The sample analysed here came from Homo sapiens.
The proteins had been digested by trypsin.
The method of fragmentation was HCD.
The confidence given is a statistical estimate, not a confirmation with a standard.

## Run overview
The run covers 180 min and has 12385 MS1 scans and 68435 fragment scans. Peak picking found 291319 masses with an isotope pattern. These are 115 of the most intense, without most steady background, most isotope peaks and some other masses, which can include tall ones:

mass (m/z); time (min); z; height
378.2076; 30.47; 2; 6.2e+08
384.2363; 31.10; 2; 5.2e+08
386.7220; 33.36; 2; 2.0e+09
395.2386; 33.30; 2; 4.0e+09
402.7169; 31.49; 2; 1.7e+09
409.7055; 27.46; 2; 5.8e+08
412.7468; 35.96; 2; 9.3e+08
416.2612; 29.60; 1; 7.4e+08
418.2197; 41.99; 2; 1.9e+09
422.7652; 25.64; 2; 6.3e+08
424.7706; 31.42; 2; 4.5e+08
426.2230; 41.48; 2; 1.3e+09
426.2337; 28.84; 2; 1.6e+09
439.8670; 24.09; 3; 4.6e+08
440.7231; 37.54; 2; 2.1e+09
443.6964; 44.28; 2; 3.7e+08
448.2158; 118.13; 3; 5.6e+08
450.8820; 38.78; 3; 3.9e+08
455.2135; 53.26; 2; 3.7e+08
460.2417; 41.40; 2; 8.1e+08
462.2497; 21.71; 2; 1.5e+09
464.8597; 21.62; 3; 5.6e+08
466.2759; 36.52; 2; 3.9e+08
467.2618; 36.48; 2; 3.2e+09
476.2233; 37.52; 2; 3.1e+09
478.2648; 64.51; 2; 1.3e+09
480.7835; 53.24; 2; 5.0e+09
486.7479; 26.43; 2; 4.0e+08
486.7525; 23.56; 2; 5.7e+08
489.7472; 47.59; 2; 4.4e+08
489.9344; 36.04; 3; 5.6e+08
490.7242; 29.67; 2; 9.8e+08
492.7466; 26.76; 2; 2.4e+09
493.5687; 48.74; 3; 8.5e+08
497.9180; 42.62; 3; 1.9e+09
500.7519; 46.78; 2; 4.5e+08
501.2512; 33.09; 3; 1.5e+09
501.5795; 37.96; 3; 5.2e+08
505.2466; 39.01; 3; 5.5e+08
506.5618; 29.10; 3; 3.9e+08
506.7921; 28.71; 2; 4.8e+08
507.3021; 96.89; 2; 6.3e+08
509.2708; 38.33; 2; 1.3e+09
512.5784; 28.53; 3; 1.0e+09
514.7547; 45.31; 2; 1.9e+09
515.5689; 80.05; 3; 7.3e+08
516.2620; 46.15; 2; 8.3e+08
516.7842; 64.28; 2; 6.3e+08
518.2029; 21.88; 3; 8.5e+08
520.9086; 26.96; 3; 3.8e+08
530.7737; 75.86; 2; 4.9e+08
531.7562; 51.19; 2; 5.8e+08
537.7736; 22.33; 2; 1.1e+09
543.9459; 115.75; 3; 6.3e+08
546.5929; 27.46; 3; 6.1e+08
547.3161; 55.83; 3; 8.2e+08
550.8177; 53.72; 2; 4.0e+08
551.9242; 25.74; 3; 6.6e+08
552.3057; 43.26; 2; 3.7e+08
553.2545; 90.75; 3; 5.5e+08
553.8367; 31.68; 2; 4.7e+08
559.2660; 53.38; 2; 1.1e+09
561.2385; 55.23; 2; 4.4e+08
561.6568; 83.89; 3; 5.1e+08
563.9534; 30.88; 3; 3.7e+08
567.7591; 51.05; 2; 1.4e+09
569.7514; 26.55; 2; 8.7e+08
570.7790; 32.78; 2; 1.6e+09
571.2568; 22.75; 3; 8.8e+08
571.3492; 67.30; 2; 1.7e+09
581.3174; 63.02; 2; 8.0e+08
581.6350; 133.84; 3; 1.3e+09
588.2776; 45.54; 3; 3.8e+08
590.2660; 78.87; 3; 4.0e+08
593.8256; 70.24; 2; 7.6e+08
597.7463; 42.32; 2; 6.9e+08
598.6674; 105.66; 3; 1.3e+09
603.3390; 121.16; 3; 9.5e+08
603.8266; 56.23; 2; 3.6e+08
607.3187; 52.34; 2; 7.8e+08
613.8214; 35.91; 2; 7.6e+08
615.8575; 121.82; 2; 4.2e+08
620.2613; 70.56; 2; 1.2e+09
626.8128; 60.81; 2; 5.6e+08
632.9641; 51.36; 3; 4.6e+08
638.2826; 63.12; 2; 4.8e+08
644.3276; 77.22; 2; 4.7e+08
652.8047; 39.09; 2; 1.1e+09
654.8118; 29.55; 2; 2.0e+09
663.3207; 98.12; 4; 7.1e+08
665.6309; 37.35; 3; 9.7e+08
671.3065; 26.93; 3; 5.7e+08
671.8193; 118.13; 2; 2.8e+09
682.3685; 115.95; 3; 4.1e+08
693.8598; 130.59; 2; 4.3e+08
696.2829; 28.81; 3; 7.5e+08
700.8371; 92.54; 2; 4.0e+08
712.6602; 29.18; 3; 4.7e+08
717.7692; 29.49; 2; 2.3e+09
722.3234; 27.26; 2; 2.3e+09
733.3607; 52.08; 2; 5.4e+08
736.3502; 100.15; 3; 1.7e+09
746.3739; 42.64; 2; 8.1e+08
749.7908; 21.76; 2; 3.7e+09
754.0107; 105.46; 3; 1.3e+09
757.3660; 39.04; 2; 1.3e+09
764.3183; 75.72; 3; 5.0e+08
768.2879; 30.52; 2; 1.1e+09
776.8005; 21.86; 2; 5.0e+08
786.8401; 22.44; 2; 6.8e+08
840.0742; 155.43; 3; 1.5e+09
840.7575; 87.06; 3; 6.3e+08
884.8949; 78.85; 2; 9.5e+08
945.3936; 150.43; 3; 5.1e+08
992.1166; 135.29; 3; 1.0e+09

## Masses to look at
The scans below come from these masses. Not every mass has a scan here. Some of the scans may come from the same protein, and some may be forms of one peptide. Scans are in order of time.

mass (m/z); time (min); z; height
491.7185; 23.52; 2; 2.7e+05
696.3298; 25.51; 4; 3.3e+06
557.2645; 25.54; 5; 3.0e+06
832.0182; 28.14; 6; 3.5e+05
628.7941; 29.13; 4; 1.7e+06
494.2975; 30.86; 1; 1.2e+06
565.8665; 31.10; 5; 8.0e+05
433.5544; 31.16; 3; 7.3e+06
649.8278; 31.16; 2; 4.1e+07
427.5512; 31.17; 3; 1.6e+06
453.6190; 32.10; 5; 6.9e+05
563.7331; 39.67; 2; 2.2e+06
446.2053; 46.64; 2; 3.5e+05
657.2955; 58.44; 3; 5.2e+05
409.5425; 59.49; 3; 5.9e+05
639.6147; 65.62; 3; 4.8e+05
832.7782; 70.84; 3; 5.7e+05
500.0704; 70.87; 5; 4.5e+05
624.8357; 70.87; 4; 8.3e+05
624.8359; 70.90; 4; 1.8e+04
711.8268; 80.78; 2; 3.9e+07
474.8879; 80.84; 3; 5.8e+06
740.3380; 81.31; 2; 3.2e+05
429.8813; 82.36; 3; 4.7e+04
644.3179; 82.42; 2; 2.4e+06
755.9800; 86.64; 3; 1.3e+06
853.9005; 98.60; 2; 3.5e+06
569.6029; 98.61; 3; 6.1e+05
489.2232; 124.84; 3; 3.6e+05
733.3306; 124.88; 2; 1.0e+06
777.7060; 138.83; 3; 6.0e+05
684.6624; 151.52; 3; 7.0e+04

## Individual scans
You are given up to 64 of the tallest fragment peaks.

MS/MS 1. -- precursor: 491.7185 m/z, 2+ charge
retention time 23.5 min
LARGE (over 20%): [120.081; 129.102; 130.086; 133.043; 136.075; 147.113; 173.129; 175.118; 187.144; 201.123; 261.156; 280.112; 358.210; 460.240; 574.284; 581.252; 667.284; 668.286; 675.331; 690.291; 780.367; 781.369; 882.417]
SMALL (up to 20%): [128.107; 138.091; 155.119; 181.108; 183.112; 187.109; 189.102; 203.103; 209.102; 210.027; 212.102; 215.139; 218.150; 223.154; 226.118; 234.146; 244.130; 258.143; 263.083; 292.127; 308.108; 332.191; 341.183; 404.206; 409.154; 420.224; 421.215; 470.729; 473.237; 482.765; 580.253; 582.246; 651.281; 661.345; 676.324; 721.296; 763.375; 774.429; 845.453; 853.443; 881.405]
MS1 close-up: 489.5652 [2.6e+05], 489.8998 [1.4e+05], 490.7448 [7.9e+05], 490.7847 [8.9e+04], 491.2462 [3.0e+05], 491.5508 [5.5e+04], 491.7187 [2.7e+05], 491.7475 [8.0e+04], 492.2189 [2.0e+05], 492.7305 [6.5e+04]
Peak assignments: 147.113 -> y1; 261.156 -> y2; 358.210 -> y3; 473.237 -> y4; 574.284 -> y5; 675.331 -> y6; 308.108 -> b2; 409.154 -> b3; 129.102 -> y1-H2O; 130.086 -> y1-NH3; 244.130 -> y2-NH3; 341.183 -> y3-NH3; 133.043 -> a1; 280.112 -> a2; 120.081 -> F immonium
Candidate sequences:
* C(cam)FTTDPNK | 99%
Source protein: Plasminogen (PLG, P00747)

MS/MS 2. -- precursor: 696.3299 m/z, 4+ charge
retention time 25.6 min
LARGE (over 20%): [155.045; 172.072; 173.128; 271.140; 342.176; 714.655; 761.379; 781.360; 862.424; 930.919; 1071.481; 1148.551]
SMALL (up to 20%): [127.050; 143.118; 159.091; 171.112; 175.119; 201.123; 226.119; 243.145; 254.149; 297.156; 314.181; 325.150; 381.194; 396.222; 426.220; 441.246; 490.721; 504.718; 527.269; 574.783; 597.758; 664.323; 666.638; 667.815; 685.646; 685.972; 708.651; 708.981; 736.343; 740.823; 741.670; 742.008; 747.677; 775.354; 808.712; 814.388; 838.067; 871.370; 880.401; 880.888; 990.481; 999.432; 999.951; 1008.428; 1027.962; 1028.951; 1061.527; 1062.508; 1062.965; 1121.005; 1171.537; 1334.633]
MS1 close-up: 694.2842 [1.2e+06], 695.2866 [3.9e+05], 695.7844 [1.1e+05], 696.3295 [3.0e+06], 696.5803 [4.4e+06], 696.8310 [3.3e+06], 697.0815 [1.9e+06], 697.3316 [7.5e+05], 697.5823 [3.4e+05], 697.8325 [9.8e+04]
Peak assignments: 175.119 -> y1; 426.220 -> y3; 527.269 -> y4; 664.323 -> y5; 761.379 -> y6; 381.194 -> y6++; 862.424 -> y7; 990.481 -> y8; 1061.527 -> y9; 1148.551 -> y10; 574.783 -> y10++; 1334.633 -> y11; 667.815 -> y11++; 736.343 -> y12++; 880.401 -> y14++; 930.919 -> y15++; 999.432 -> y16++; 666.638 -> y16+++; 1027.962 -> y17++; 685.646 -> y17+++; 1071.481 -> y18++; 714.655 -> y18+++; 1121.005 -> y19++; 747.677 -> y19+++; 1171.537 -> y20++; 781.360 -> y20+++; 814.388 -> y21+++; 838.067 -> y22+++; 172.072 -> b2; 271.140 -> b3; 342.176 -> b4; 441.246 -> b5; 1062.965 -> y18-NH3++; 155.045 -> b2-NH3; 325.150 -> b4-NH3; 243.145 -> a3; 314.181 -> a4; 143.118 -> internal VA-CO; 171.112 -> internal VA; 173.128 -> internal VT-CO; 201.123 -> internal VT; 159.091 -> W immonium
Candidate sequences:
* GNVAVTVSGHTC(cam)QHWSAQTPHTHNR | 99%
Source protein: Plasminogen (PLG, P00747)

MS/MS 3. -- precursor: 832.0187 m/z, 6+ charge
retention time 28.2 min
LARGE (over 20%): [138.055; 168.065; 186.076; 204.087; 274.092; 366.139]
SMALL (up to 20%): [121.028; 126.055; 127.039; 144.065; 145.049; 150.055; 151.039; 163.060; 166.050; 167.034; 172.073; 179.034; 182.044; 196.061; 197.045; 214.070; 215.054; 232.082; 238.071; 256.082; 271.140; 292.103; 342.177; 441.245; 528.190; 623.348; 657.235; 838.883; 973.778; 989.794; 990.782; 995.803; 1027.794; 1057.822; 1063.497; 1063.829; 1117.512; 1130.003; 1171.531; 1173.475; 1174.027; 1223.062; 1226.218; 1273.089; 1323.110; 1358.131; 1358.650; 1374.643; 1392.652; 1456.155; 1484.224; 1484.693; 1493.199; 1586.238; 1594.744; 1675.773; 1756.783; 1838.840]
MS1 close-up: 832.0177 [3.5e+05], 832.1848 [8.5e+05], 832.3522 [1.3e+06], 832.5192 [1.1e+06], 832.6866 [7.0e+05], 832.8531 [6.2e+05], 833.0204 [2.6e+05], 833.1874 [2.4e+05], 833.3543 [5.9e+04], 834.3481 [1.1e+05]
Peak assignments: nothing assigned
Candidate sequences: unassigned

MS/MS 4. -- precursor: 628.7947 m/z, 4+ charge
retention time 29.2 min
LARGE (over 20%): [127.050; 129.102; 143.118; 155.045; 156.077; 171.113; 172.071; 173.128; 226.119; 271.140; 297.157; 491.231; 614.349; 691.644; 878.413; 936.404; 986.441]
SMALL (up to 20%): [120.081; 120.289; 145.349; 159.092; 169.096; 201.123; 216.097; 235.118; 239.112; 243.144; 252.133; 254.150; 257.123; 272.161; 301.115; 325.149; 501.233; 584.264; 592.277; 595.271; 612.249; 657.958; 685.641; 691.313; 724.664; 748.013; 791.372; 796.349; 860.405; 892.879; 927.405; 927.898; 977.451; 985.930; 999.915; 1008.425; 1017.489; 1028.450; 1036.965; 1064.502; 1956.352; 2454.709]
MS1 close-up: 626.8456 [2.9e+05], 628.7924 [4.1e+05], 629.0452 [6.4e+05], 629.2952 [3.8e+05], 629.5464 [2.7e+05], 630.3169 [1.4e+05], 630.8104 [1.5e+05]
Compared with scan 2, the neutral mass is about 270.14 Da lighter. The peaks in common include scan 2's b2 and b3. Moved by the same mass: that scan's y3 to 156.077 (y1 here), y4 to 257.123 (y2 here), y6 to 491.231 (y4 here), y7 to 592.277 (y5 here), y9 to 791.372 (y7 here).
Peak assignments: 156.077 -> y1; 257.123 -> y2; 491.231 -> y4; 592.277 -> y5; 791.372 -> y7; 878.413 -> y8; 1064.502 -> y9; 892.879 -> y15++; 936.404 -> y16++; 985.930 -> y17++; 691.313 -> y18+++; 748.013 -> y20+++; 172.071 -> b2; 271.140 -> b3; 239.112 -> y2-H2O; 860.405 -> y8-H2O; 927.405 -> y16-H2O++; 927.898 -> y16-NH3++; 155.045 -> b2-NH3; 325.149 -> b4-NH3; 243.144 -> a3; 143.118 -> internal VA-CO; 171.113 -> internal VA; 173.128 -> internal VT-CO; 201.123 -> internal VT; 235.118 -> internal PH; 254.150 -> internal AVT-H2O; 272.161 -> internal AVT; 159.092 -> W immonium; 691.644 -> y18+++ isotope
Candidate sequences:
* GNVAVTVSGHTC(cam)QHWSAQTPHTH | 99%
Source protein: Plasminogen (PLG, P00747)

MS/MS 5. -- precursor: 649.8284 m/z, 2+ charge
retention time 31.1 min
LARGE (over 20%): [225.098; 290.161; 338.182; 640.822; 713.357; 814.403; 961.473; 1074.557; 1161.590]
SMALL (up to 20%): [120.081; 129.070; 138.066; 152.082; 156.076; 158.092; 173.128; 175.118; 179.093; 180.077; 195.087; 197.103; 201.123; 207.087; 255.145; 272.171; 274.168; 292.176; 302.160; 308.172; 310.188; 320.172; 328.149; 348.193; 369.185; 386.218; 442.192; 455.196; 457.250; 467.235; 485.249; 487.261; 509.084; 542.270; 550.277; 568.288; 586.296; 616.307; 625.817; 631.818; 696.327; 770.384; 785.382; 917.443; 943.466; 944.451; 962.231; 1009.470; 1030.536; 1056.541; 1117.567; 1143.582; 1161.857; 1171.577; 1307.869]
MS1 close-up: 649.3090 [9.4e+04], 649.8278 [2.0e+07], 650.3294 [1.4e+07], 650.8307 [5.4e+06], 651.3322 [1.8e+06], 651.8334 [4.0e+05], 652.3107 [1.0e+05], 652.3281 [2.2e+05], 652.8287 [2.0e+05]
Peak assignments: 175.118 -> y1; 272.171 -> y2; 386.218 -> y3; 487.261 -> y4; 616.307 -> y5; 713.357 -> y6; 814.403 -> y7; 961.473 -> y8; 1074.557 -> y9; 1161.590 -> y10; 225.098 -> b2; 338.182 -> b3; 485.249 -> b4; 586.296 -> b5; 158.092 -> y1-NH3; 255.145 -> y2-NH3; 369.185 -> y3-NH3; 696.327 -> y6-NH3; 943.466 -> y8-H2O; 944.451 -> y8-NH3; 1056.541 -> y9-H2O; 1143.582 -> y10-H2O; 207.087 -> b2-H2O; 320.172 -> b3-H2O; 467.235 -> b4-H2O; 568.288 -> b5-H2O; 1009.470 -> b9-H2O; 197.103 -> a2; 310.188 -> a3; 640.822 -> precursor-H2O++; 173.128 -> internal SI-CO; 201.123 -> internal SI; 328.149 -> internal TPE; 348.193 -> internal SIF; 442.192 -> internal PETN; 120.081 -> F immonium
Candidate sequences:
* HSIFTPETNPR | 99%
Source protein: Plasminogen (PLG, P00747)

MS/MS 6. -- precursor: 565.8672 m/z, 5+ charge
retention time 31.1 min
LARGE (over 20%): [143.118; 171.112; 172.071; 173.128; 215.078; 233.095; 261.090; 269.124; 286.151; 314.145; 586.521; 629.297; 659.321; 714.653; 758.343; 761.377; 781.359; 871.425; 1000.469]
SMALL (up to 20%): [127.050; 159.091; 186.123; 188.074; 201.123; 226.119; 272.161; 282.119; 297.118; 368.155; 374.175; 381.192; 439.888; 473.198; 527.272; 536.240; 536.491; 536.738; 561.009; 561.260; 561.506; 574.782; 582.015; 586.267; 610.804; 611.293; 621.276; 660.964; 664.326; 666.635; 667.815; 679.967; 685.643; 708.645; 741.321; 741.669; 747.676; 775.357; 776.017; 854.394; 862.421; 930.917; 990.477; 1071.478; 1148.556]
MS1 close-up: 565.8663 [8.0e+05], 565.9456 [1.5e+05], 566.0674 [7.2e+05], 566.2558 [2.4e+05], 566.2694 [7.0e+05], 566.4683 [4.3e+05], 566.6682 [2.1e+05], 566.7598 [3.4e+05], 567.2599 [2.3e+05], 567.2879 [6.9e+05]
Against scan 2, the neutral mass is about 43.01 Da heavier. Shared peaks include scan 2's y11++, y15++, y16+++, y17+++, y18++, y18+++, y19+++ and y20+++. Shifted by that mass: that scan's b2 to 215.078, b3 to 314.145.
Peak assignments: 527.272 -> y4; 664.326 -> y5; 761.377 -> y6; 381.192 -> y6++; 862.421 -> y7; 990.477 -> y8; 1148.556 -> y10; 574.782 -> y10++; 667.815 -> y11++; 930.917 -> y15++; 666.635 -> y16+++; 685.643 -> y17+++; 1071.478 -> y18++; 714.653 -> y18+++; 747.676 -> y19+++; 781.359 -> y20+++; 215.078 -> b2; 314.145 -> b3; 297.118 -> b3-NH3; 368.155 -> b4-NH3; 286.151 -> a3; 272.161 -> internal AVT; 282.119 -> internal SGH; 159.091 -> W immonium
Candidate sequences:
* (carb)-GNVAVTVSGHTC(cam)QHWSAQTPHTHNR | 55%
Source protein: Plasminogen (PLG, P00747), if the peptide is right

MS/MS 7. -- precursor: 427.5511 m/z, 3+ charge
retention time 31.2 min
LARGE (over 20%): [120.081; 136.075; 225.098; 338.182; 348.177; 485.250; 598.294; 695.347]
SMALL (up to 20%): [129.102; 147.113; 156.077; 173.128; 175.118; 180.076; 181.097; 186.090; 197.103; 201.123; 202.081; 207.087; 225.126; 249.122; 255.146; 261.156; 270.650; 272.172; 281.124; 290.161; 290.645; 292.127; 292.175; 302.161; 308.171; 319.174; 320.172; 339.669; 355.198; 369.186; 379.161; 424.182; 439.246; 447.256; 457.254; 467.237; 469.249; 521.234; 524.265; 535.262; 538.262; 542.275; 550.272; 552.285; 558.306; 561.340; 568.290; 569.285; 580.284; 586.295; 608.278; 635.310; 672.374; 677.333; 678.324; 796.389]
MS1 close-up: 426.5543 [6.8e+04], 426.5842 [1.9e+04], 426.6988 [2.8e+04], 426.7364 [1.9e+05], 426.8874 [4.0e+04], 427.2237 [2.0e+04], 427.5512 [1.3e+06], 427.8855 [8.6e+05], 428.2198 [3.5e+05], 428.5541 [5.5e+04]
Compared with scan 5, this peptide measures about 18.01 Da lighter. Recurring here: scan 5's b2, b3, b4, b5, y1 and y2. Shifted by that mass: that scan's y4 to 469.249, y5 to 598.294, y6 to 695.347, y7 to 796.389.
Peak assignments: 175.118 -> y1; 272.172 -> y2; 469.249 -> y4; 598.294 -> y5; 695.347 -> y6; 348.177 -> y6++; 796.389 -> y7; 225.098 -> b2; 338.182 -> b3; 485.250 -> b4; 586.295 -> b5; 255.146 -> y2-NH3; 369.186 -> y3-NH3; 580.284 -> y5-H2O; 290.645 -> y5-H2O++; 677.333 -> y6-H2O; 678.324 -> y6-NH3; 207.087 -> b2-H2O; 320.172 -> b3-H2O; 467.237 -> b4-H2O; 568.290 -> b5-H2O; 197.103 -> a2; 457.254 -> a4; 558.306 -> a5; 173.128 -> internal SI-CO; 201.123 -> internal SI; 249.122 -> internal FT; 424.182 -> internal PET(-h2o)N; 521.234 -> internal PET(-h2o)NP; 120.081 -> F immonium
Candidate sequences:
* HSIFTPET(-h2o)NPR | 75%
* HSIFTPE(-h2o)TNPR | 15%
These differ only in where the modification sits.
Source protein: Plasminogen (PLG, P00747)

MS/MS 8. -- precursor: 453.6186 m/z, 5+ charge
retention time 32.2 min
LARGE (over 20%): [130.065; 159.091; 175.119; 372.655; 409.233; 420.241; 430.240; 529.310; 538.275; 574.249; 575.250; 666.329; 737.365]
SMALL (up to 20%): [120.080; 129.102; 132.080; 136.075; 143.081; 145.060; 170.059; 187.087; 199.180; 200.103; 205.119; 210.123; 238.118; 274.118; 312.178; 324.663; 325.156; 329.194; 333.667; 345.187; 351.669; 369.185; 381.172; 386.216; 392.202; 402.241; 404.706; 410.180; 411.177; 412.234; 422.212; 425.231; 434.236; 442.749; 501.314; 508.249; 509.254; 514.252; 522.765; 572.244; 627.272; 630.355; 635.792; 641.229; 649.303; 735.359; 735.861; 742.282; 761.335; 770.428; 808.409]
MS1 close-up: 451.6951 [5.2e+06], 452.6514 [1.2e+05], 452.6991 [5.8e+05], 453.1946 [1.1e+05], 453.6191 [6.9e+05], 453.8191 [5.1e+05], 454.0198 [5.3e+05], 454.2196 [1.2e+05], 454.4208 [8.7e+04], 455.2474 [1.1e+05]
Peak assignments: 175.119 -> y1; 312.178 -> y2; 409.233 -> y3; 205.119 -> y3++; 538.275 -> y4; 666.329 -> y5; 333.667 -> y5++; 737.365 -> y6; 369.185 -> y6++; 808.409 -> y7; 404.706 -> y7++; 329.194 -> b3; 430.240 -> b4; 529.310 -> b5; 630.355 -> b6; 770.428 -> b8; 434.236 -> b9++; 514.252 -> b10++; 635.792 -> b12++; 392.202 -> y3-NH3; 649.303 -> y5-NH3; 324.663 -> y5-H2O++; 325.156 -> y5-NH3++; 412.234 -> b4-H2O; 425.231 -> b9-H2O++; 627.272 -> b12-NH3++; 501.314 -> a5; 143.081 -> internal AA; 200.103 -> internal AQ; 238.118 -> internal GT(-h2o)P; 159.091 -> W immonium
Candidate sequences:
* RATTVTGT(-h2o)PC(cam)QDWAAQEPHR | 75%
* RATTVT(-h2o)GTPC(cam)QDWAAQEPHR | 5%
* RATTVTGTPC(cam)QD(-h2o)WAAQEPHR | 5%
These differ only in where the modification sits.
Source protein: Plasminogen (PLG, P00747)

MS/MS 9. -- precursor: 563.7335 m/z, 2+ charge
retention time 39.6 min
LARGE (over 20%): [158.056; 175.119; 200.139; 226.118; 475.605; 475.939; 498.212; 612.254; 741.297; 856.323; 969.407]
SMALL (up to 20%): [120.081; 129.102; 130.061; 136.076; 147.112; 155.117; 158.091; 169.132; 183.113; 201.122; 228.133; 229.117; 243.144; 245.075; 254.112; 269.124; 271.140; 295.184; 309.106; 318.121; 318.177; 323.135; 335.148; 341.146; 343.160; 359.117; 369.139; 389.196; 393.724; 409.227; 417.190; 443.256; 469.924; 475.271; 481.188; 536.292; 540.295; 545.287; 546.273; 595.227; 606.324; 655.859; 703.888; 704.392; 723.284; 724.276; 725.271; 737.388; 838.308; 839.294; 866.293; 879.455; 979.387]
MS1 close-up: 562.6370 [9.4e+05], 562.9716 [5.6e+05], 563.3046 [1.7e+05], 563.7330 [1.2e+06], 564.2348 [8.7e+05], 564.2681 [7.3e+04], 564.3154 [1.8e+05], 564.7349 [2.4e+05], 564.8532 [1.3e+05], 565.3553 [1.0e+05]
Peak assignments: 175.119 -> y1; 335.148 -> y2; 498.212 -> y3; 612.254 -> y4; 741.297 -> y5; 856.323 -> y6; 969.407 -> y7; 158.056 -> b1; 271.140 -> b2; 158.091 -> y1-NH3; 318.121 -> y2-NH3; 481.188 -> y3-NH3; 595.227 -> y4-NH3; 723.284 -> y5-H2O; 724.276 -> y5-NH3; 838.308 -> y6-H2O; 839.294 -> y6-NH3; 254.112 -> b2-NH3; 369.139 -> b3-NH3; 130.061 -> a1; 243.144 -> a2; 201.122 -> internal LD-CO; 229.117 -> internal LD; 245.075 -> internal DE; 359.117 -> internal DEN; 136.076 -> Y immonium
Candidate sequences:
* (carb)-NLDENYC(cam)R | 90%
Source protein: Plasminogen (PLG, P00747)

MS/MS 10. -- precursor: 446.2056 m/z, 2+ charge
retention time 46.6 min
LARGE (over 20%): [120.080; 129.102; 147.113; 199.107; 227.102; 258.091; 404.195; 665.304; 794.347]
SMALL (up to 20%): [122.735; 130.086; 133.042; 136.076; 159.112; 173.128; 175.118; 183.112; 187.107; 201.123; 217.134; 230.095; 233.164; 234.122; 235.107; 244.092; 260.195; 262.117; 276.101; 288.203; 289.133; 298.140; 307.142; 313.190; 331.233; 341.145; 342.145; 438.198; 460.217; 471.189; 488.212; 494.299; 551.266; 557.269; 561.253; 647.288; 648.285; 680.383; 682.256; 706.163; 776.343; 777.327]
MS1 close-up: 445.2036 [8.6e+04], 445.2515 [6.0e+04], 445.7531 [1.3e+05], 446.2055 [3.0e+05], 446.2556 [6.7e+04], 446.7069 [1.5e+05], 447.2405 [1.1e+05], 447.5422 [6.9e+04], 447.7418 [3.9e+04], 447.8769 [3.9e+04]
Peak assignments: 147.113 -> y1; 307.142 -> y2; 404.195 -> y3; 551.266 -> y4; 665.304 -> y5; 794.347 -> y6; 227.102 -> b2; 341.145 -> b3; 488.212 -> b4; 129.102 -> y1-H2O; 130.086 -> y1-NH3; 289.133 -> y2-H2O; 648.285 -> y5-NH3; 776.343 -> y6-H2O; 777.327 -> y6-NH3; 471.189 -> b4-NH3; 199.107 -> a2; 460.217 -> a4; 230.095 -> internal PC(cam)-CO; 234.122 -> internal NF-CO; 244.092 -> internal EN; 258.091 -> internal PC(cam); 262.117 -> internal NF; 120.080 -> F immonium; 133.042 -> C(cam) immonium
Candidate sequences:
* PENFPC(cam)K | 99%
Source protein: Plasminogen (PLG, P00747)

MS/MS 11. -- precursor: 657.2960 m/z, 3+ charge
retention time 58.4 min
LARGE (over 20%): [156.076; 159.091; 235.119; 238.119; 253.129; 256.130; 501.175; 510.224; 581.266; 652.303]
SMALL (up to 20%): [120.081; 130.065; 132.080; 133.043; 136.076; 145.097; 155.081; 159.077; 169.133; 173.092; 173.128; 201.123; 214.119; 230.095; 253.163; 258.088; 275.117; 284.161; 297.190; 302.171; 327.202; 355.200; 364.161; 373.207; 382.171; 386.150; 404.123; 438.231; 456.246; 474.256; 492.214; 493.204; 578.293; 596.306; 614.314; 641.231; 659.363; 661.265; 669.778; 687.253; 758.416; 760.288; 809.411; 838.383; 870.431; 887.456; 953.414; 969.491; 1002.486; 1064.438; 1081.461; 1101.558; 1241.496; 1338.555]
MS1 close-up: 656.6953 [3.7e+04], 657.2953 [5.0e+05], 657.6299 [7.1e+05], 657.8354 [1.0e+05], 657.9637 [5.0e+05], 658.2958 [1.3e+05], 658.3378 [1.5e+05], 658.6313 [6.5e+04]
Peak assignments: 156.076 -> y1; 253.129 -> y2; 382.171 -> y3; 510.224 -> y4; 581.266 -> y5; 652.303 -> y6; 838.383 -> y7; 953.414 -> y8; 1081.461 -> y9; 1241.496 -> y10; 1338.555 -> y11; 669.778 -> y11++; 173.092 -> b2; 373.207 -> b4; 474.256 -> b5; 235.119 -> y2-H2O; 364.161 -> y3-H2O; 492.214 -> y4-H2O; 493.204 -> y4-NH3; 1064.438 -> y9-NH3; 661.265 -> y11-NH3++; 155.081 -> b2-H2O; 256.130 -> b3-H2O; 355.200 -> b4-H2O; 456.246 -> b5-H2O; 614.314 -> b7-H2O; 145.097 -> a2; 159.077 -> internal TG; 173.128 -> internal TV-CO; 201.123 -> internal TV; 230.095 -> internal PC(cam)-CO; 258.088 -> internal PC(cam); 284.161 -> internal TTV-H2O; 302.171 -> internal TTV; 386.150 -> internal PC(cam)Q; 404.123 -> internal C(cam)QD; 501.175 -> internal PC(cam)QD; 687.253 -> internal PC(cam)QDW; 133.043 -> C(cam) immonium; 159.091 -> W immonium
Candidate sequences:
* ATTVTGTPC(cam)QDWAAQEPH | 99%
Source protein: Plasminogen (PLG, P00747)

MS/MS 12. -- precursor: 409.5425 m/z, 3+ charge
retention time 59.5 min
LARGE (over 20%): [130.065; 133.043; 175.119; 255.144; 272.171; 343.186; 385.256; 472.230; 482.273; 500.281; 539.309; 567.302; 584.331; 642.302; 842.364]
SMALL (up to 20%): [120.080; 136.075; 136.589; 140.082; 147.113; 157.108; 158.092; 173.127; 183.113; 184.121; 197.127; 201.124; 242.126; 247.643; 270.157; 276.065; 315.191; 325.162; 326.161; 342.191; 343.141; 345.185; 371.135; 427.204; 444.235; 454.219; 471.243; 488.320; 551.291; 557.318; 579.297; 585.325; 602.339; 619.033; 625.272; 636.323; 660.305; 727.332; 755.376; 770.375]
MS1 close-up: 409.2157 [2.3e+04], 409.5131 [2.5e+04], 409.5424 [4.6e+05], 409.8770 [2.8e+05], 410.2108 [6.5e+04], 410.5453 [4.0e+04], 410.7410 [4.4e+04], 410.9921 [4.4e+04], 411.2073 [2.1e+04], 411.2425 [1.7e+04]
Peak assignments: nothing assigned
Candidate sequences: not identified

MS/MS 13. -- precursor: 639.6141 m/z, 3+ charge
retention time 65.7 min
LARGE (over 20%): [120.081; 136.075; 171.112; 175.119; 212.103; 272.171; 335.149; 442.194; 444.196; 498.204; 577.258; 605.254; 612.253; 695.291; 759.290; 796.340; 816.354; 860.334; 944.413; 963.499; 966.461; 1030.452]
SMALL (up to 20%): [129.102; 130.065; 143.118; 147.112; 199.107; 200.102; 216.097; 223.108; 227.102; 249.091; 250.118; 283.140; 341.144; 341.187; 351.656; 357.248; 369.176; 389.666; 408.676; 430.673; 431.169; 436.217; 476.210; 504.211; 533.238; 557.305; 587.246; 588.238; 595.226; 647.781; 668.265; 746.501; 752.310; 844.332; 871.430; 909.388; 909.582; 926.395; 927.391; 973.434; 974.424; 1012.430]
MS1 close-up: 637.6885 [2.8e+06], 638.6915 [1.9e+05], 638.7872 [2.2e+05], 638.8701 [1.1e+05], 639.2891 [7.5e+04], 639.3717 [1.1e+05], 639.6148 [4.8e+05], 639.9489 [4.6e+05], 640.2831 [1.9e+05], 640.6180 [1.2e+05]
Peak assignments: 175.119 -> y1; 335.149 -> y2; 498.204 -> y3; 612.253 -> y4; 759.290 -> y5; 860.334 -> y6; 430.673 -> y6++; 973.434 -> y7; 1030.452 -> y8; 199.107 -> b2; 442.194 -> b4; 605.254 -> b5; 816.354 -> b7; 944.413 -> b9; 595.226 -> y4-NH3; 695.291 -> y5-CH4SO; 796.340 -> y6-CH4SO; 1012.430 -> y8-H2O; 647.781 -> y11-H2O++; 587.246 -> b5-H2O; 588.238 -> b5-NH3; 926.395 -> b9-H2O; 927.391 -> b9-NH3; 171.112 -> a2; 577.258 -> a5; 212.103 -> internal PN; 227.102 -> internal PE; 249.091 -> internal TM(ox); 283.140 -> internal PNA; 341.144 -> internal PEN; 504.211 -> internal PENY; 136.075 -> Y immonium
Candidate sequences:
* TPENYPNAGLTM(ox)NYC(cam)R | 98%
Source protein: Plasminogen (PLG, P00747)

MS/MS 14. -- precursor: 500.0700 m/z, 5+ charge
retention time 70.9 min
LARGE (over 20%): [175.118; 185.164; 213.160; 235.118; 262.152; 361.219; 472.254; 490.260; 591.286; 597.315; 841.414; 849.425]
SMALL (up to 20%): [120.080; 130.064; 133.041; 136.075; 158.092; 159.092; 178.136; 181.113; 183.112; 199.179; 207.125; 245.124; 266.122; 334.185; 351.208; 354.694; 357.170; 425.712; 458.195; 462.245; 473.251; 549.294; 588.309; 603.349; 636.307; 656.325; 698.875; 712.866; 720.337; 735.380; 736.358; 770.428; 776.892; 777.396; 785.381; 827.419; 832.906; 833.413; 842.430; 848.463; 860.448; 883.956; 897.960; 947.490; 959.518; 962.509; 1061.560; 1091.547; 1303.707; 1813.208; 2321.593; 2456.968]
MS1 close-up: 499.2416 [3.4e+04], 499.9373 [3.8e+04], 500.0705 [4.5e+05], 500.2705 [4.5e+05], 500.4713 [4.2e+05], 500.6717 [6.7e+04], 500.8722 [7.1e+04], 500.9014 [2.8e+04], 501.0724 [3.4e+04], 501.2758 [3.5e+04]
Peak assignments: 175.118 -> y1; 262.152 -> y2; 361.219 -> y3; 181.113 -> y3++; 490.260 -> y4; 603.349 -> y5; 860.448 -> y7; 959.518 -> y8; 597.315 -> y10++; 213.160 -> b2; 848.463 -> b8; 1061.560 -> b10; 1303.707 -> b12; 947.490 -> b17++; 158.092 -> y1-NH3; 245.124 -> y2-NH3; 472.254 -> y4-H2O; 842.430 -> y7-H2O; 588.309 -> y10-H2O++; 351.208 -> b7-H2O++; 185.164 -> a2; 207.125 -> internal PH-CO; 235.118 -> internal PH; 334.185 -> internal PHV; 462.245 -> internal PHVQ; 591.286 -> internal PHVQE
Candidate sequences:
* VILGAHQEVNLEPHVQEIEVSR | 99%
Source protein: Plasminogen (PLG, P00747)

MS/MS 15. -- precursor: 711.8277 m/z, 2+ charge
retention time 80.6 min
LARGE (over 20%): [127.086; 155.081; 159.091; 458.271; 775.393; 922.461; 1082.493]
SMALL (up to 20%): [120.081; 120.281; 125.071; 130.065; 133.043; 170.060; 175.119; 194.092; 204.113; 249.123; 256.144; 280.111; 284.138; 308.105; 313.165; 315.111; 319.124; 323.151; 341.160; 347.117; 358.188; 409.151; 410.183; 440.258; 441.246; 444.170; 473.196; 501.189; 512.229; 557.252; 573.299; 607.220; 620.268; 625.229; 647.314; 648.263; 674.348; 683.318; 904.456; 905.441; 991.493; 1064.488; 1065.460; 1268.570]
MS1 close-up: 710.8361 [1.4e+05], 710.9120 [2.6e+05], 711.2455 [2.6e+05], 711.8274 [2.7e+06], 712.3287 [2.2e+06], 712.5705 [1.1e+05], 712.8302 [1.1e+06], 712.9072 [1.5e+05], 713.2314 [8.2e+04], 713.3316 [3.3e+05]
Peak assignments: 175.119 -> y1; 458.271 -> y4; 573.299 -> y5; 674.348 -> y6; 775.393 -> y7; 922.461 -> y8; 1082.493 -> y9; 1268.570 -> y10; 683.318 -> y11++; 155.081 -> b2; 341.160 -> b3; 501.189 -> b4; 648.263 -> b5; 440.258 -> y4-H2O; 441.246 -> y4-NH3; 904.456 -> y8-H2O; 905.441 -> y8-NH3; 1064.488 -> y9-H2O; 1065.460 -> y9-NH3; 323.151 -> b3-H2O; 127.086 -> a2; 313.165 -> a3; 473.196 -> a4; 620.268 -> a5; 249.123 -> internal FT; 256.144 -> internal PW-CO; 280.111 -> internal C(cam)F-CO; 284.138 -> internal PW; 308.105 -> internal C(cam)F; 319.124 -> internal WC(cam)-CO; 347.117 -> internal WC(cam); 409.151 -> internal C(cam)FT; 444.170 -> internal PWC(cam); 120.081 -> F immonium; 133.043 -> C(cam) immonium; 159.091 -> W immonium
Candidate sequences:
* GPWC(cam)FTTDPSVR | 99%
Source protein: Plasminogen (PLG, P00747)

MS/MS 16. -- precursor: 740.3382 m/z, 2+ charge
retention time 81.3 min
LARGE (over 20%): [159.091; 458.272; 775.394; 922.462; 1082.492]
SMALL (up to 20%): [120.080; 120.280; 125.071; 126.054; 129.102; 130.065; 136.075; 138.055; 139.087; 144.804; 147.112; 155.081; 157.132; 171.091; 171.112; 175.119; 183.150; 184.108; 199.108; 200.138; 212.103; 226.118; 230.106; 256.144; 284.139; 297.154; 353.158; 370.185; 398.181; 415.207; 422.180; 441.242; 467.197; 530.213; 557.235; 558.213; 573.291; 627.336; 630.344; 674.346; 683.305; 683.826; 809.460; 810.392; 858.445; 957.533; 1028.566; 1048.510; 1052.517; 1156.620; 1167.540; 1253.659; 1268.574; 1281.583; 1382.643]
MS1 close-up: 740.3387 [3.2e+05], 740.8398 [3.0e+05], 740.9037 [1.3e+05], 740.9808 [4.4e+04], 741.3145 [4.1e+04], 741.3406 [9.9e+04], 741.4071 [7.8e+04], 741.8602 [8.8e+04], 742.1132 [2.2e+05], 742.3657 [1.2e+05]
Against scan 15, this peptide measures about 57.02 Da heavier. Recurring here: scan 15's y1, y4, y6, y7, y8, y9 and y10. Moved by the same mass: scan 15's b2 to 212.103, b3 to 398.181, b4 to 558.213.
Peak assignments: 175.119 -> y1; 458.272 -> y4; 674.346 -> y6; 775.394 -> y7; 922.462 -> y8; 1082.492 -> y9; 1268.574 -> y10; 212.103 -> b2; 398.181 -> b3; 558.213 -> b4; 441.242 -> y4-NH3; 184.108 -> a2; 370.185 -> a3; 256.144 -> internal PW-CO; 284.139 -> internal PW; 120.080 -> F immonium; 159.091 -> W immonium
Candidate sequences:
* (cam)-GPWC(cam)FTTDPSVR | 70%
Source protein: Plasminogen (PLG, P00747), if the peptide is right

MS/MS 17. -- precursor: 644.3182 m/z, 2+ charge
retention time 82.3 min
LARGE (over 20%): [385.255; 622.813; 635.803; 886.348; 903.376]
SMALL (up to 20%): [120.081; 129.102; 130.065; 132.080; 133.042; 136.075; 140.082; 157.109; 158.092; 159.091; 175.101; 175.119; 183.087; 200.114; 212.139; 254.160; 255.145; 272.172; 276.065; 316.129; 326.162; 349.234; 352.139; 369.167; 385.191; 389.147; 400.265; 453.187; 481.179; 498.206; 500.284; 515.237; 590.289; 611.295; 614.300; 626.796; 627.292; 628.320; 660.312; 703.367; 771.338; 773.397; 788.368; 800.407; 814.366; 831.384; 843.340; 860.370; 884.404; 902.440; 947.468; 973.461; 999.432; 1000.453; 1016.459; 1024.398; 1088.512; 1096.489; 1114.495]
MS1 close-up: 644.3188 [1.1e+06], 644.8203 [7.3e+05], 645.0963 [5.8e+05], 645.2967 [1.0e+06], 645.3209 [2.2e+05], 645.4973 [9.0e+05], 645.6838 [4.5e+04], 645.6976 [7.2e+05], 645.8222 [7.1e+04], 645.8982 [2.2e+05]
Peak assignments: 175.119 -> y1; 272.172 -> y2; 385.255 -> y3; 500.284 -> y4; 660.312 -> y5; 773.397 -> y6; 902.440 -> y7; 1088.512 -> y8; 200.114 -> b1; 515.237 -> b3; 628.320 -> b4; 903.376 -> b6; 1016.459 -> b7; 157.109 -> y1-H2O; 158.092 -> y1-NH3; 254.160 -> y2-H2O; 255.145 -> y2-NH3; 369.167 -> b2-NH3; 498.206 -> b3-NH3; 611.295 -> b4-NH3; 886.348 -> b6-NH3; 999.432 -> b7-NH3; 1096.489 -> b8-NH3; 635.803 -> precursor-NH3++; 276.065 -> internal C(cam)D; 316.129 -> internal WE; 389.147 -> internal LC(cam)D; 133.042 -> C(cam) immonium; 159.091 -> W immonium
Candidate sequences:
* (carb)-RWELC(cam)DIPR | 90%
Source protein: Plasminogen (PLG, P00747)

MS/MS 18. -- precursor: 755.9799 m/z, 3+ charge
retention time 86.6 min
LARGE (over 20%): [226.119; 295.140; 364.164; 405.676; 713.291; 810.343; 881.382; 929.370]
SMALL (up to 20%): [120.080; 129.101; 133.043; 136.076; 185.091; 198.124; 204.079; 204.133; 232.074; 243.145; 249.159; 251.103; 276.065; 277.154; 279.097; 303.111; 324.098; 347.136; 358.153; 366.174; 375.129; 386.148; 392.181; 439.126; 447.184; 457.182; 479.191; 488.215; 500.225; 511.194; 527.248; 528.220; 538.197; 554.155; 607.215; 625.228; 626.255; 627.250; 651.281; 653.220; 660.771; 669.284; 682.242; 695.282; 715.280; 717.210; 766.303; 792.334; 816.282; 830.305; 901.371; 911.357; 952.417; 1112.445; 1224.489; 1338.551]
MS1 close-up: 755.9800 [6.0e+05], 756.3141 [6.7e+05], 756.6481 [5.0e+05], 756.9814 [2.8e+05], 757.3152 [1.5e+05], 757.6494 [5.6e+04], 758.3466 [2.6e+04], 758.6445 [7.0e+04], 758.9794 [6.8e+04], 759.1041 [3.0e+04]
Peak assignments: 204.133 -> y2; 364.164 -> y3; 479.191 -> y4; 626.255 -> y5; 713.291 -> y6; 810.343 -> y7; 405.676 -> y7++; 881.382 -> y8; 952.417 -> y9; 1112.445 -> y10; 669.284 -> y12++; 277.154 -> b2; 392.181 -> b3; 715.280 -> b5; 830.305 -> b6; 929.370 -> b7; 129.101 -> y1-H2O; 347.136 -> y3-NH3; 695.282 -> y6-H2O; 792.334 -> y7-H2O; 660.771 -> y12-NH3++; 911.357 -> b7-H2O; 249.159 -> a2; 901.371 -> a7; 185.091 -> internal PS; 198.124 -> internal PQ-CO; 204.079 -> internal C(cam)A-CO; 226.119 -> internal PQ; 232.074 -> internal C(cam)A; 251.103 -> internal YD-CO; 276.065 -> internal C(cam)D; 279.097 -> internal YD; 303.111 -> internal C(cam)AA; 324.098 -> internal YC(cam); 386.148 -> internal PQC(cam); 439.126 -> internal DYC(cam); 447.184 -> internal PSFD; 457.182 -> internal PQC(cam)A; 528.220 -> internal PQC(cam)AA; 538.197 -> internal YC(cam)DV; 554.155 -> internal DYC(cam)D; 607.215 -> internal PSFDC(cam); 120.080 -> F immonium; 133.043 -> C(cam) immonium; 136.076 -> Y immonium
Candidate sequences:
* LYDYC(cam)DVPQC(cam)AAPSFDC(cam)GK | 99%
Source protein: Plasminogen (PLG, P00747)

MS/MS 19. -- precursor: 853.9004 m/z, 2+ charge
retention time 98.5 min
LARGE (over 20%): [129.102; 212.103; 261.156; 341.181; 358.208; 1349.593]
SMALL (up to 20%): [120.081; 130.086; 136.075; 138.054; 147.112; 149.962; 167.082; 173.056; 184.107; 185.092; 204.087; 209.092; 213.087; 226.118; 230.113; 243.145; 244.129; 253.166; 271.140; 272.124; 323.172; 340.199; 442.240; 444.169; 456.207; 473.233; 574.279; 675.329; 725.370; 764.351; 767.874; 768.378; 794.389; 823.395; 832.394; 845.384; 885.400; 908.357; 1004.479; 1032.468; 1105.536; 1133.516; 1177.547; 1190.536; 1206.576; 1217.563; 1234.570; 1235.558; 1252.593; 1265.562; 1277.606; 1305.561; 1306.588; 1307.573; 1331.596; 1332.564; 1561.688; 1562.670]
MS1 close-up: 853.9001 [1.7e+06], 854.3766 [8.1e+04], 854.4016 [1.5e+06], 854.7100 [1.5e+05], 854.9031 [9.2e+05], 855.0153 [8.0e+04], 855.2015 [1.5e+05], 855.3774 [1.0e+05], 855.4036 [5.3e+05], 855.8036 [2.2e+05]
Against scan 1, this peptide measures about 724.36 Da heavier. The peaks in common include that scan's y1, y2, y3, y4, y5 and y6. Shifted by that mass: scan 1's b2 to 1032.468 (b7 here), b3 to 1133.516 (b8 here).
Peak assignments: 147.112 -> y1; 261.156 -> y2; 358.208 -> y3; 473.233 -> y4; 574.279 -> y5; 675.329 -> y6; 1265.562 -> y10; 767.874 -> y12++; 173.056 -> b1; 442.240 -> b3; 725.370 -> b5; 885.400 -> b6; 1032.468 -> b7; 1133.516 -> b8; 1234.570 -> b9; 1349.593 -> b10; 129.102 -> y1-H2O; 130.086 -> y1-NH3; 243.145 -> y2-H2O; 244.129 -> y2-NH3; 340.199 -> y3-H2O; 341.181 -> y3-NH3; 456.207 -> y4-NH3; 1332.564 -> b10-NH3; 1004.479 -> a7; 1206.576 -> a9; 845.384 -> precursor-NH3++; 184.107 -> internal PN-CO; 185.092 -> internal DP-CO; 212.103 -> internal PN; 213.087 -> internal DP; 444.169 -> internal PWC(cam); 120.081 -> F immonium; 768.378 -> y12++ isotope
Candidate sequences:
* (carb)-ELRPWC(cam)FTTDPNK | 90%
Source protein: Plasminogen (PLG, P00747)

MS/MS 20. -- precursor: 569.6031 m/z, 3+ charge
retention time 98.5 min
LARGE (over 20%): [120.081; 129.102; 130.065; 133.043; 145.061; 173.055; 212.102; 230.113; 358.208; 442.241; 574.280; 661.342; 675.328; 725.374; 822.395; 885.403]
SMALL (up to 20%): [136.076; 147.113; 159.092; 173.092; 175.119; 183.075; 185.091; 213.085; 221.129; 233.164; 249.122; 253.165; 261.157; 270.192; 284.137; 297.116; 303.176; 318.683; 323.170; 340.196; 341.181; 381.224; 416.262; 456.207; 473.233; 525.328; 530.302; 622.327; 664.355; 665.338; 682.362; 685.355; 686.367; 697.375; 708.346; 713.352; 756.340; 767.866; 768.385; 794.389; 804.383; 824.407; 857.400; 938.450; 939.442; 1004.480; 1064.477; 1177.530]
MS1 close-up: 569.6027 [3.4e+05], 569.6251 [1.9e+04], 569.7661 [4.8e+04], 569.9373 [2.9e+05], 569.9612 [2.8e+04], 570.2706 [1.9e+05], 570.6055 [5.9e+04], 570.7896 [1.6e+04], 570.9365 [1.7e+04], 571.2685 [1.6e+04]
The same neutral mass as scan 19, at another charge and at about the same time. Recurring here: that scan's b6, y1, y2, y3, y4, y5, y6 and y12++.
Peak assignments: 147.113 -> y1; 261.157 -> y2; 358.208 -> y3; 473.233 -> y4; 574.280 -> y5; 675.328 -> y6; 822.395 -> y7; 767.866 -> y12++; 173.055 -> b1; 442.241 -> b3; 725.374 -> b5; 885.403 -> b6; 129.102 -> y1-H2O; 340.196 -> y3-H2O; 341.181 -> y3-NH3; 456.207 -> y4-NH3; 804.383 -> y7-H2O; 708.346 -> b5-NH3; 145.061 -> a1; 697.375 -> a5; 185.091 -> internal DP-CO; 212.102 -> internal PN; 213.085 -> internal DP; 221.129 -> internal FT-CO; 249.122 -> internal FT; 270.192 -> internal LR; 284.137 -> internal PW; 120.081 -> F immonium; 133.043 -> C(cam) immonium; 159.092 -> W immonium
Candidate sequences:
* (carb)-ELRPWC(cam)FTTDPNK | 90%
Source protein: Plasminogen (PLG, P00747)

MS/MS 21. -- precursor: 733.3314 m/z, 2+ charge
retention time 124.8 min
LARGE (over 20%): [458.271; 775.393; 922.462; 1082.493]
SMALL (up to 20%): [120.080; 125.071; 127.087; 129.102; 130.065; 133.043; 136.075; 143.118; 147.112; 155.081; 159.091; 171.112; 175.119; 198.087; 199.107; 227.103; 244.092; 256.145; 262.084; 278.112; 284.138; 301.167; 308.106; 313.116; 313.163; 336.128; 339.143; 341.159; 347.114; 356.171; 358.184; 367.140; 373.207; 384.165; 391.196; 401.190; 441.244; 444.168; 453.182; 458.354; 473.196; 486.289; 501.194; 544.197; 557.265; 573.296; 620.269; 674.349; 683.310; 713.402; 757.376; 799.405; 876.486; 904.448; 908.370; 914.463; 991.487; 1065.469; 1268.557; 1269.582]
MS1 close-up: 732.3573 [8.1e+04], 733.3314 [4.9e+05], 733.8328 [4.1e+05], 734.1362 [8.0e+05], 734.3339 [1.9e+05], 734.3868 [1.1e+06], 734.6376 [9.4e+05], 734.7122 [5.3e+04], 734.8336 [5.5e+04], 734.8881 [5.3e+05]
Compared with scan 15, the neutral mass is about 43.01 Da heavier. The peaks in common include scan 15's y1, y4, y5, y6, y7, y8, y9 and y11++. Shifted by that mass: scan 15's b2 to 198.087, b3 to 384.165, b4 to 544.197.
Peak assignments: 175.119 -> y1; 458.271 -> y4; 573.296 -> y5; 674.349 -> y6; 775.393 -> y7; 922.462 -> y8; 1082.493 -> y9; 683.310 -> y11++; 198.087 -> b2; 384.165 -> b3; 544.197 -> b4; 441.244 -> y4-NH3; 757.376 -> y7-H2O; 904.448 -> y8-H2O; 1065.469 -> y9-NH3; 356.171 -> a3; 256.145 -> internal PW-CO; 284.138 -> internal PW; 308.106 -> internal C(cam)F; 347.114 -> internal WC(cam); 444.168 -> internal PWC(cam); 120.080 -> F immonium; 133.043 -> C(cam) immonium; 159.091 -> W immonium
Candidate sequences:
* (carb)-GPWC(cam)FTTDPSVR | 85%
Source protein: Plasminogen (PLG, P00747)

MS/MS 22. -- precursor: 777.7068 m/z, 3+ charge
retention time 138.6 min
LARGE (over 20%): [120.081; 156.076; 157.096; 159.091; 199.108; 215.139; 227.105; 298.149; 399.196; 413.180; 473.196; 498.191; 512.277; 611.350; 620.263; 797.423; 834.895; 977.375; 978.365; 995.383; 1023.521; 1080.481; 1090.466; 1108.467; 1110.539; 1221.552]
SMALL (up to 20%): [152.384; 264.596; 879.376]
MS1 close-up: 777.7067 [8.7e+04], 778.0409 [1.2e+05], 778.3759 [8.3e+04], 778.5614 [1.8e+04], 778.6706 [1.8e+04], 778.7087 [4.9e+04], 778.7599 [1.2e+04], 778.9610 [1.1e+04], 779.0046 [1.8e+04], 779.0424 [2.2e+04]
Peak assignments: 156.076 -> y1; 298.149 -> y3; 399.196 -> y4; 512.277 -> y5; 611.350 -> y6; 797.423 -> y7; 1023.521 -> y9; 1110.539 -> y10; 473.196 -> b4; 620.263 -> b5; 995.383 -> b9; 498.191 -> b9++; 1108.467 -> b10; 1221.552 -> b11; 977.375 -> b9-H2O; 1090.466 -> b10-H2O; 215.139 -> internal TL; 413.180 -> internal PEW; 120.081 -> F immonium; 159.091 -> W immonium
Candidate sequences:
* FGMHFC(cam)GGTLISPEWVLTAAH | 99%
Source protein: Plasminogen (PLG, P00747)

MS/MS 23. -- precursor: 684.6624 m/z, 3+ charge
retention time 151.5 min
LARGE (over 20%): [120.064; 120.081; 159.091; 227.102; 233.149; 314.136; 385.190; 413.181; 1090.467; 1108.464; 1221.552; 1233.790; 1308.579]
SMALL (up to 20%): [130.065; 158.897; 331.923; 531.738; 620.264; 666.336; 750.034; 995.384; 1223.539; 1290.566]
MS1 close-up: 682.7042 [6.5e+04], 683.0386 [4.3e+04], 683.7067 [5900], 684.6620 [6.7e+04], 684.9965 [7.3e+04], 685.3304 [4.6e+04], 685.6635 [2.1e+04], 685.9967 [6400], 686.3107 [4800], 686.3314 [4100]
Against scan 22, the neutral mass is about 279.13 Da lighter. Shared peaks include that scan's b5, b9, b10 and b11. Shifted by that mass: scan 22's y4 to 120.064 (y1 here), y5 to 233.149 (y2 here).
Peak assignments: 120.064 -> y1; 233.149 -> y2; 620.264 -> b5; 995.384 -> b9; 1108.464 -> b10; 1221.552 -> b11; 1308.579 -> b12; 1090.467 -> b10-H2O; 1290.566 -> b12-H2O; 227.102 -> internal PE; 314.136 -> internal SPE; 413.181 -> internal PEW; 120.081 -> F immonium; 159.091 -> W immonium
Candidate sequences:
* FGMHFC(cam)GGTLISPEWVLT | 90%
Source protein: Plasminogen (PLG, P00747)

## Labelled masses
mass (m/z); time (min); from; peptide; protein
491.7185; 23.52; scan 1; C(cam)FTTDPNK; PLG
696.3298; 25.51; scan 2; GNVAVTVSGHTC(cam)QHWSAQTPHTHNR; PLG
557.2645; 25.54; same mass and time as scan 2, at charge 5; GNVAVTVSGHTC(cam)QHWSAQTPHTHNR; PLG
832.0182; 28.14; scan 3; unknown; -
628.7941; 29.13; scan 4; GNVAVTVSGHTC(cam)QHWSAQTPHTH; PLG
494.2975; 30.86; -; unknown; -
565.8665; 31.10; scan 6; (carb)-GNVAVTVSGHTC(cam)QHWSAQTPHTHNR (uncertain); PLG, if the peptide is right
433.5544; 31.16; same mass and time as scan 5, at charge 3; HSIFTPETNPR; PLG
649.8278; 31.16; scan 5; HSIFTPETNPR; PLG
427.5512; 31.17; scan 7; HSIFTPET(-h2o)NPR (site uncertain); PLG
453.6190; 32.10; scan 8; RATTVTGT(-h2o)PC(cam)QDWAAQEPHR (site uncertain); PLG
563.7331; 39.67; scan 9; (carb)-NLDENYC(cam)R; PLG
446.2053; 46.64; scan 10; PENFPC(cam)K; PLG
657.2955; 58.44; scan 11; ATTVTGTPC(cam)QDWAAQEPH; PLG
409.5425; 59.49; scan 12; unknown; -
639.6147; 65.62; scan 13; TPENYPNAGLTM(ox)NYC(cam)R; PLG
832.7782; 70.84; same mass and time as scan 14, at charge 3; VILGAHQEVNLEPHVQEIEVSR; PLG
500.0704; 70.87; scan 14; VILGAHQEVNLEPHVQEIEVSR; PLG
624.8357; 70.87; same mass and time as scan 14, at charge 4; VILGAHQEVNLEPHVQEIEVSR; PLG
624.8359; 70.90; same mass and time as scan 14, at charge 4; VILGAHQEVNLEPHVQEIEVSR; PLG
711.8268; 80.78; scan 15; GPWC(cam)FTTDPSVR; PLG
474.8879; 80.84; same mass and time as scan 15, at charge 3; GPWC(cam)FTTDPSVR; PLG
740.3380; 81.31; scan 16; (cam)-GPWC(cam)FTTDPSVR (uncertain); PLG, if the peptide is right
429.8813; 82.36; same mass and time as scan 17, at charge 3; (carb)-RWELC(cam)DIPR; PLG
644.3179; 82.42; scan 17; (carb)-RWELC(cam)DIPR; PLG
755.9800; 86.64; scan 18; LYDYC(cam)DVPQC(cam)AAPSFDC(cam)GK; PLG
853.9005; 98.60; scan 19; (carb)-ELRPWC(cam)FTTDPNK; PLG
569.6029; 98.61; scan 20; (carb)-ELRPWC(cam)FTTDPNK; PLG
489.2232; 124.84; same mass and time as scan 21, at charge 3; (carb)-GPWC(cam)FTTDPSVR; PLG
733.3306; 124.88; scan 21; (carb)-GPWC(cam)FTTDPSVR; PLG
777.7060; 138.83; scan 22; FGMHFC(cam)GGTLISPEWVLTAAH; PLG
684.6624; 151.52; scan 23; FGMHFC(cam)GGTLISPEWVLT; PLG

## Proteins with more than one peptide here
- Scans 1, 2, 4, 5, 7, 8, 9, 10, 11, 13, 14, 15, 17, 18, 19, 20, 21, 22 and 23: 16 peptides of Plasminogen (PLG, P00747). These scans cover residues 240-261, 285-309, 311-325, 412-427, 434-445, 493-523, 551-569, 602-622 and 635-656 of its 810 residues. Scans 6 and 16 may belong here too.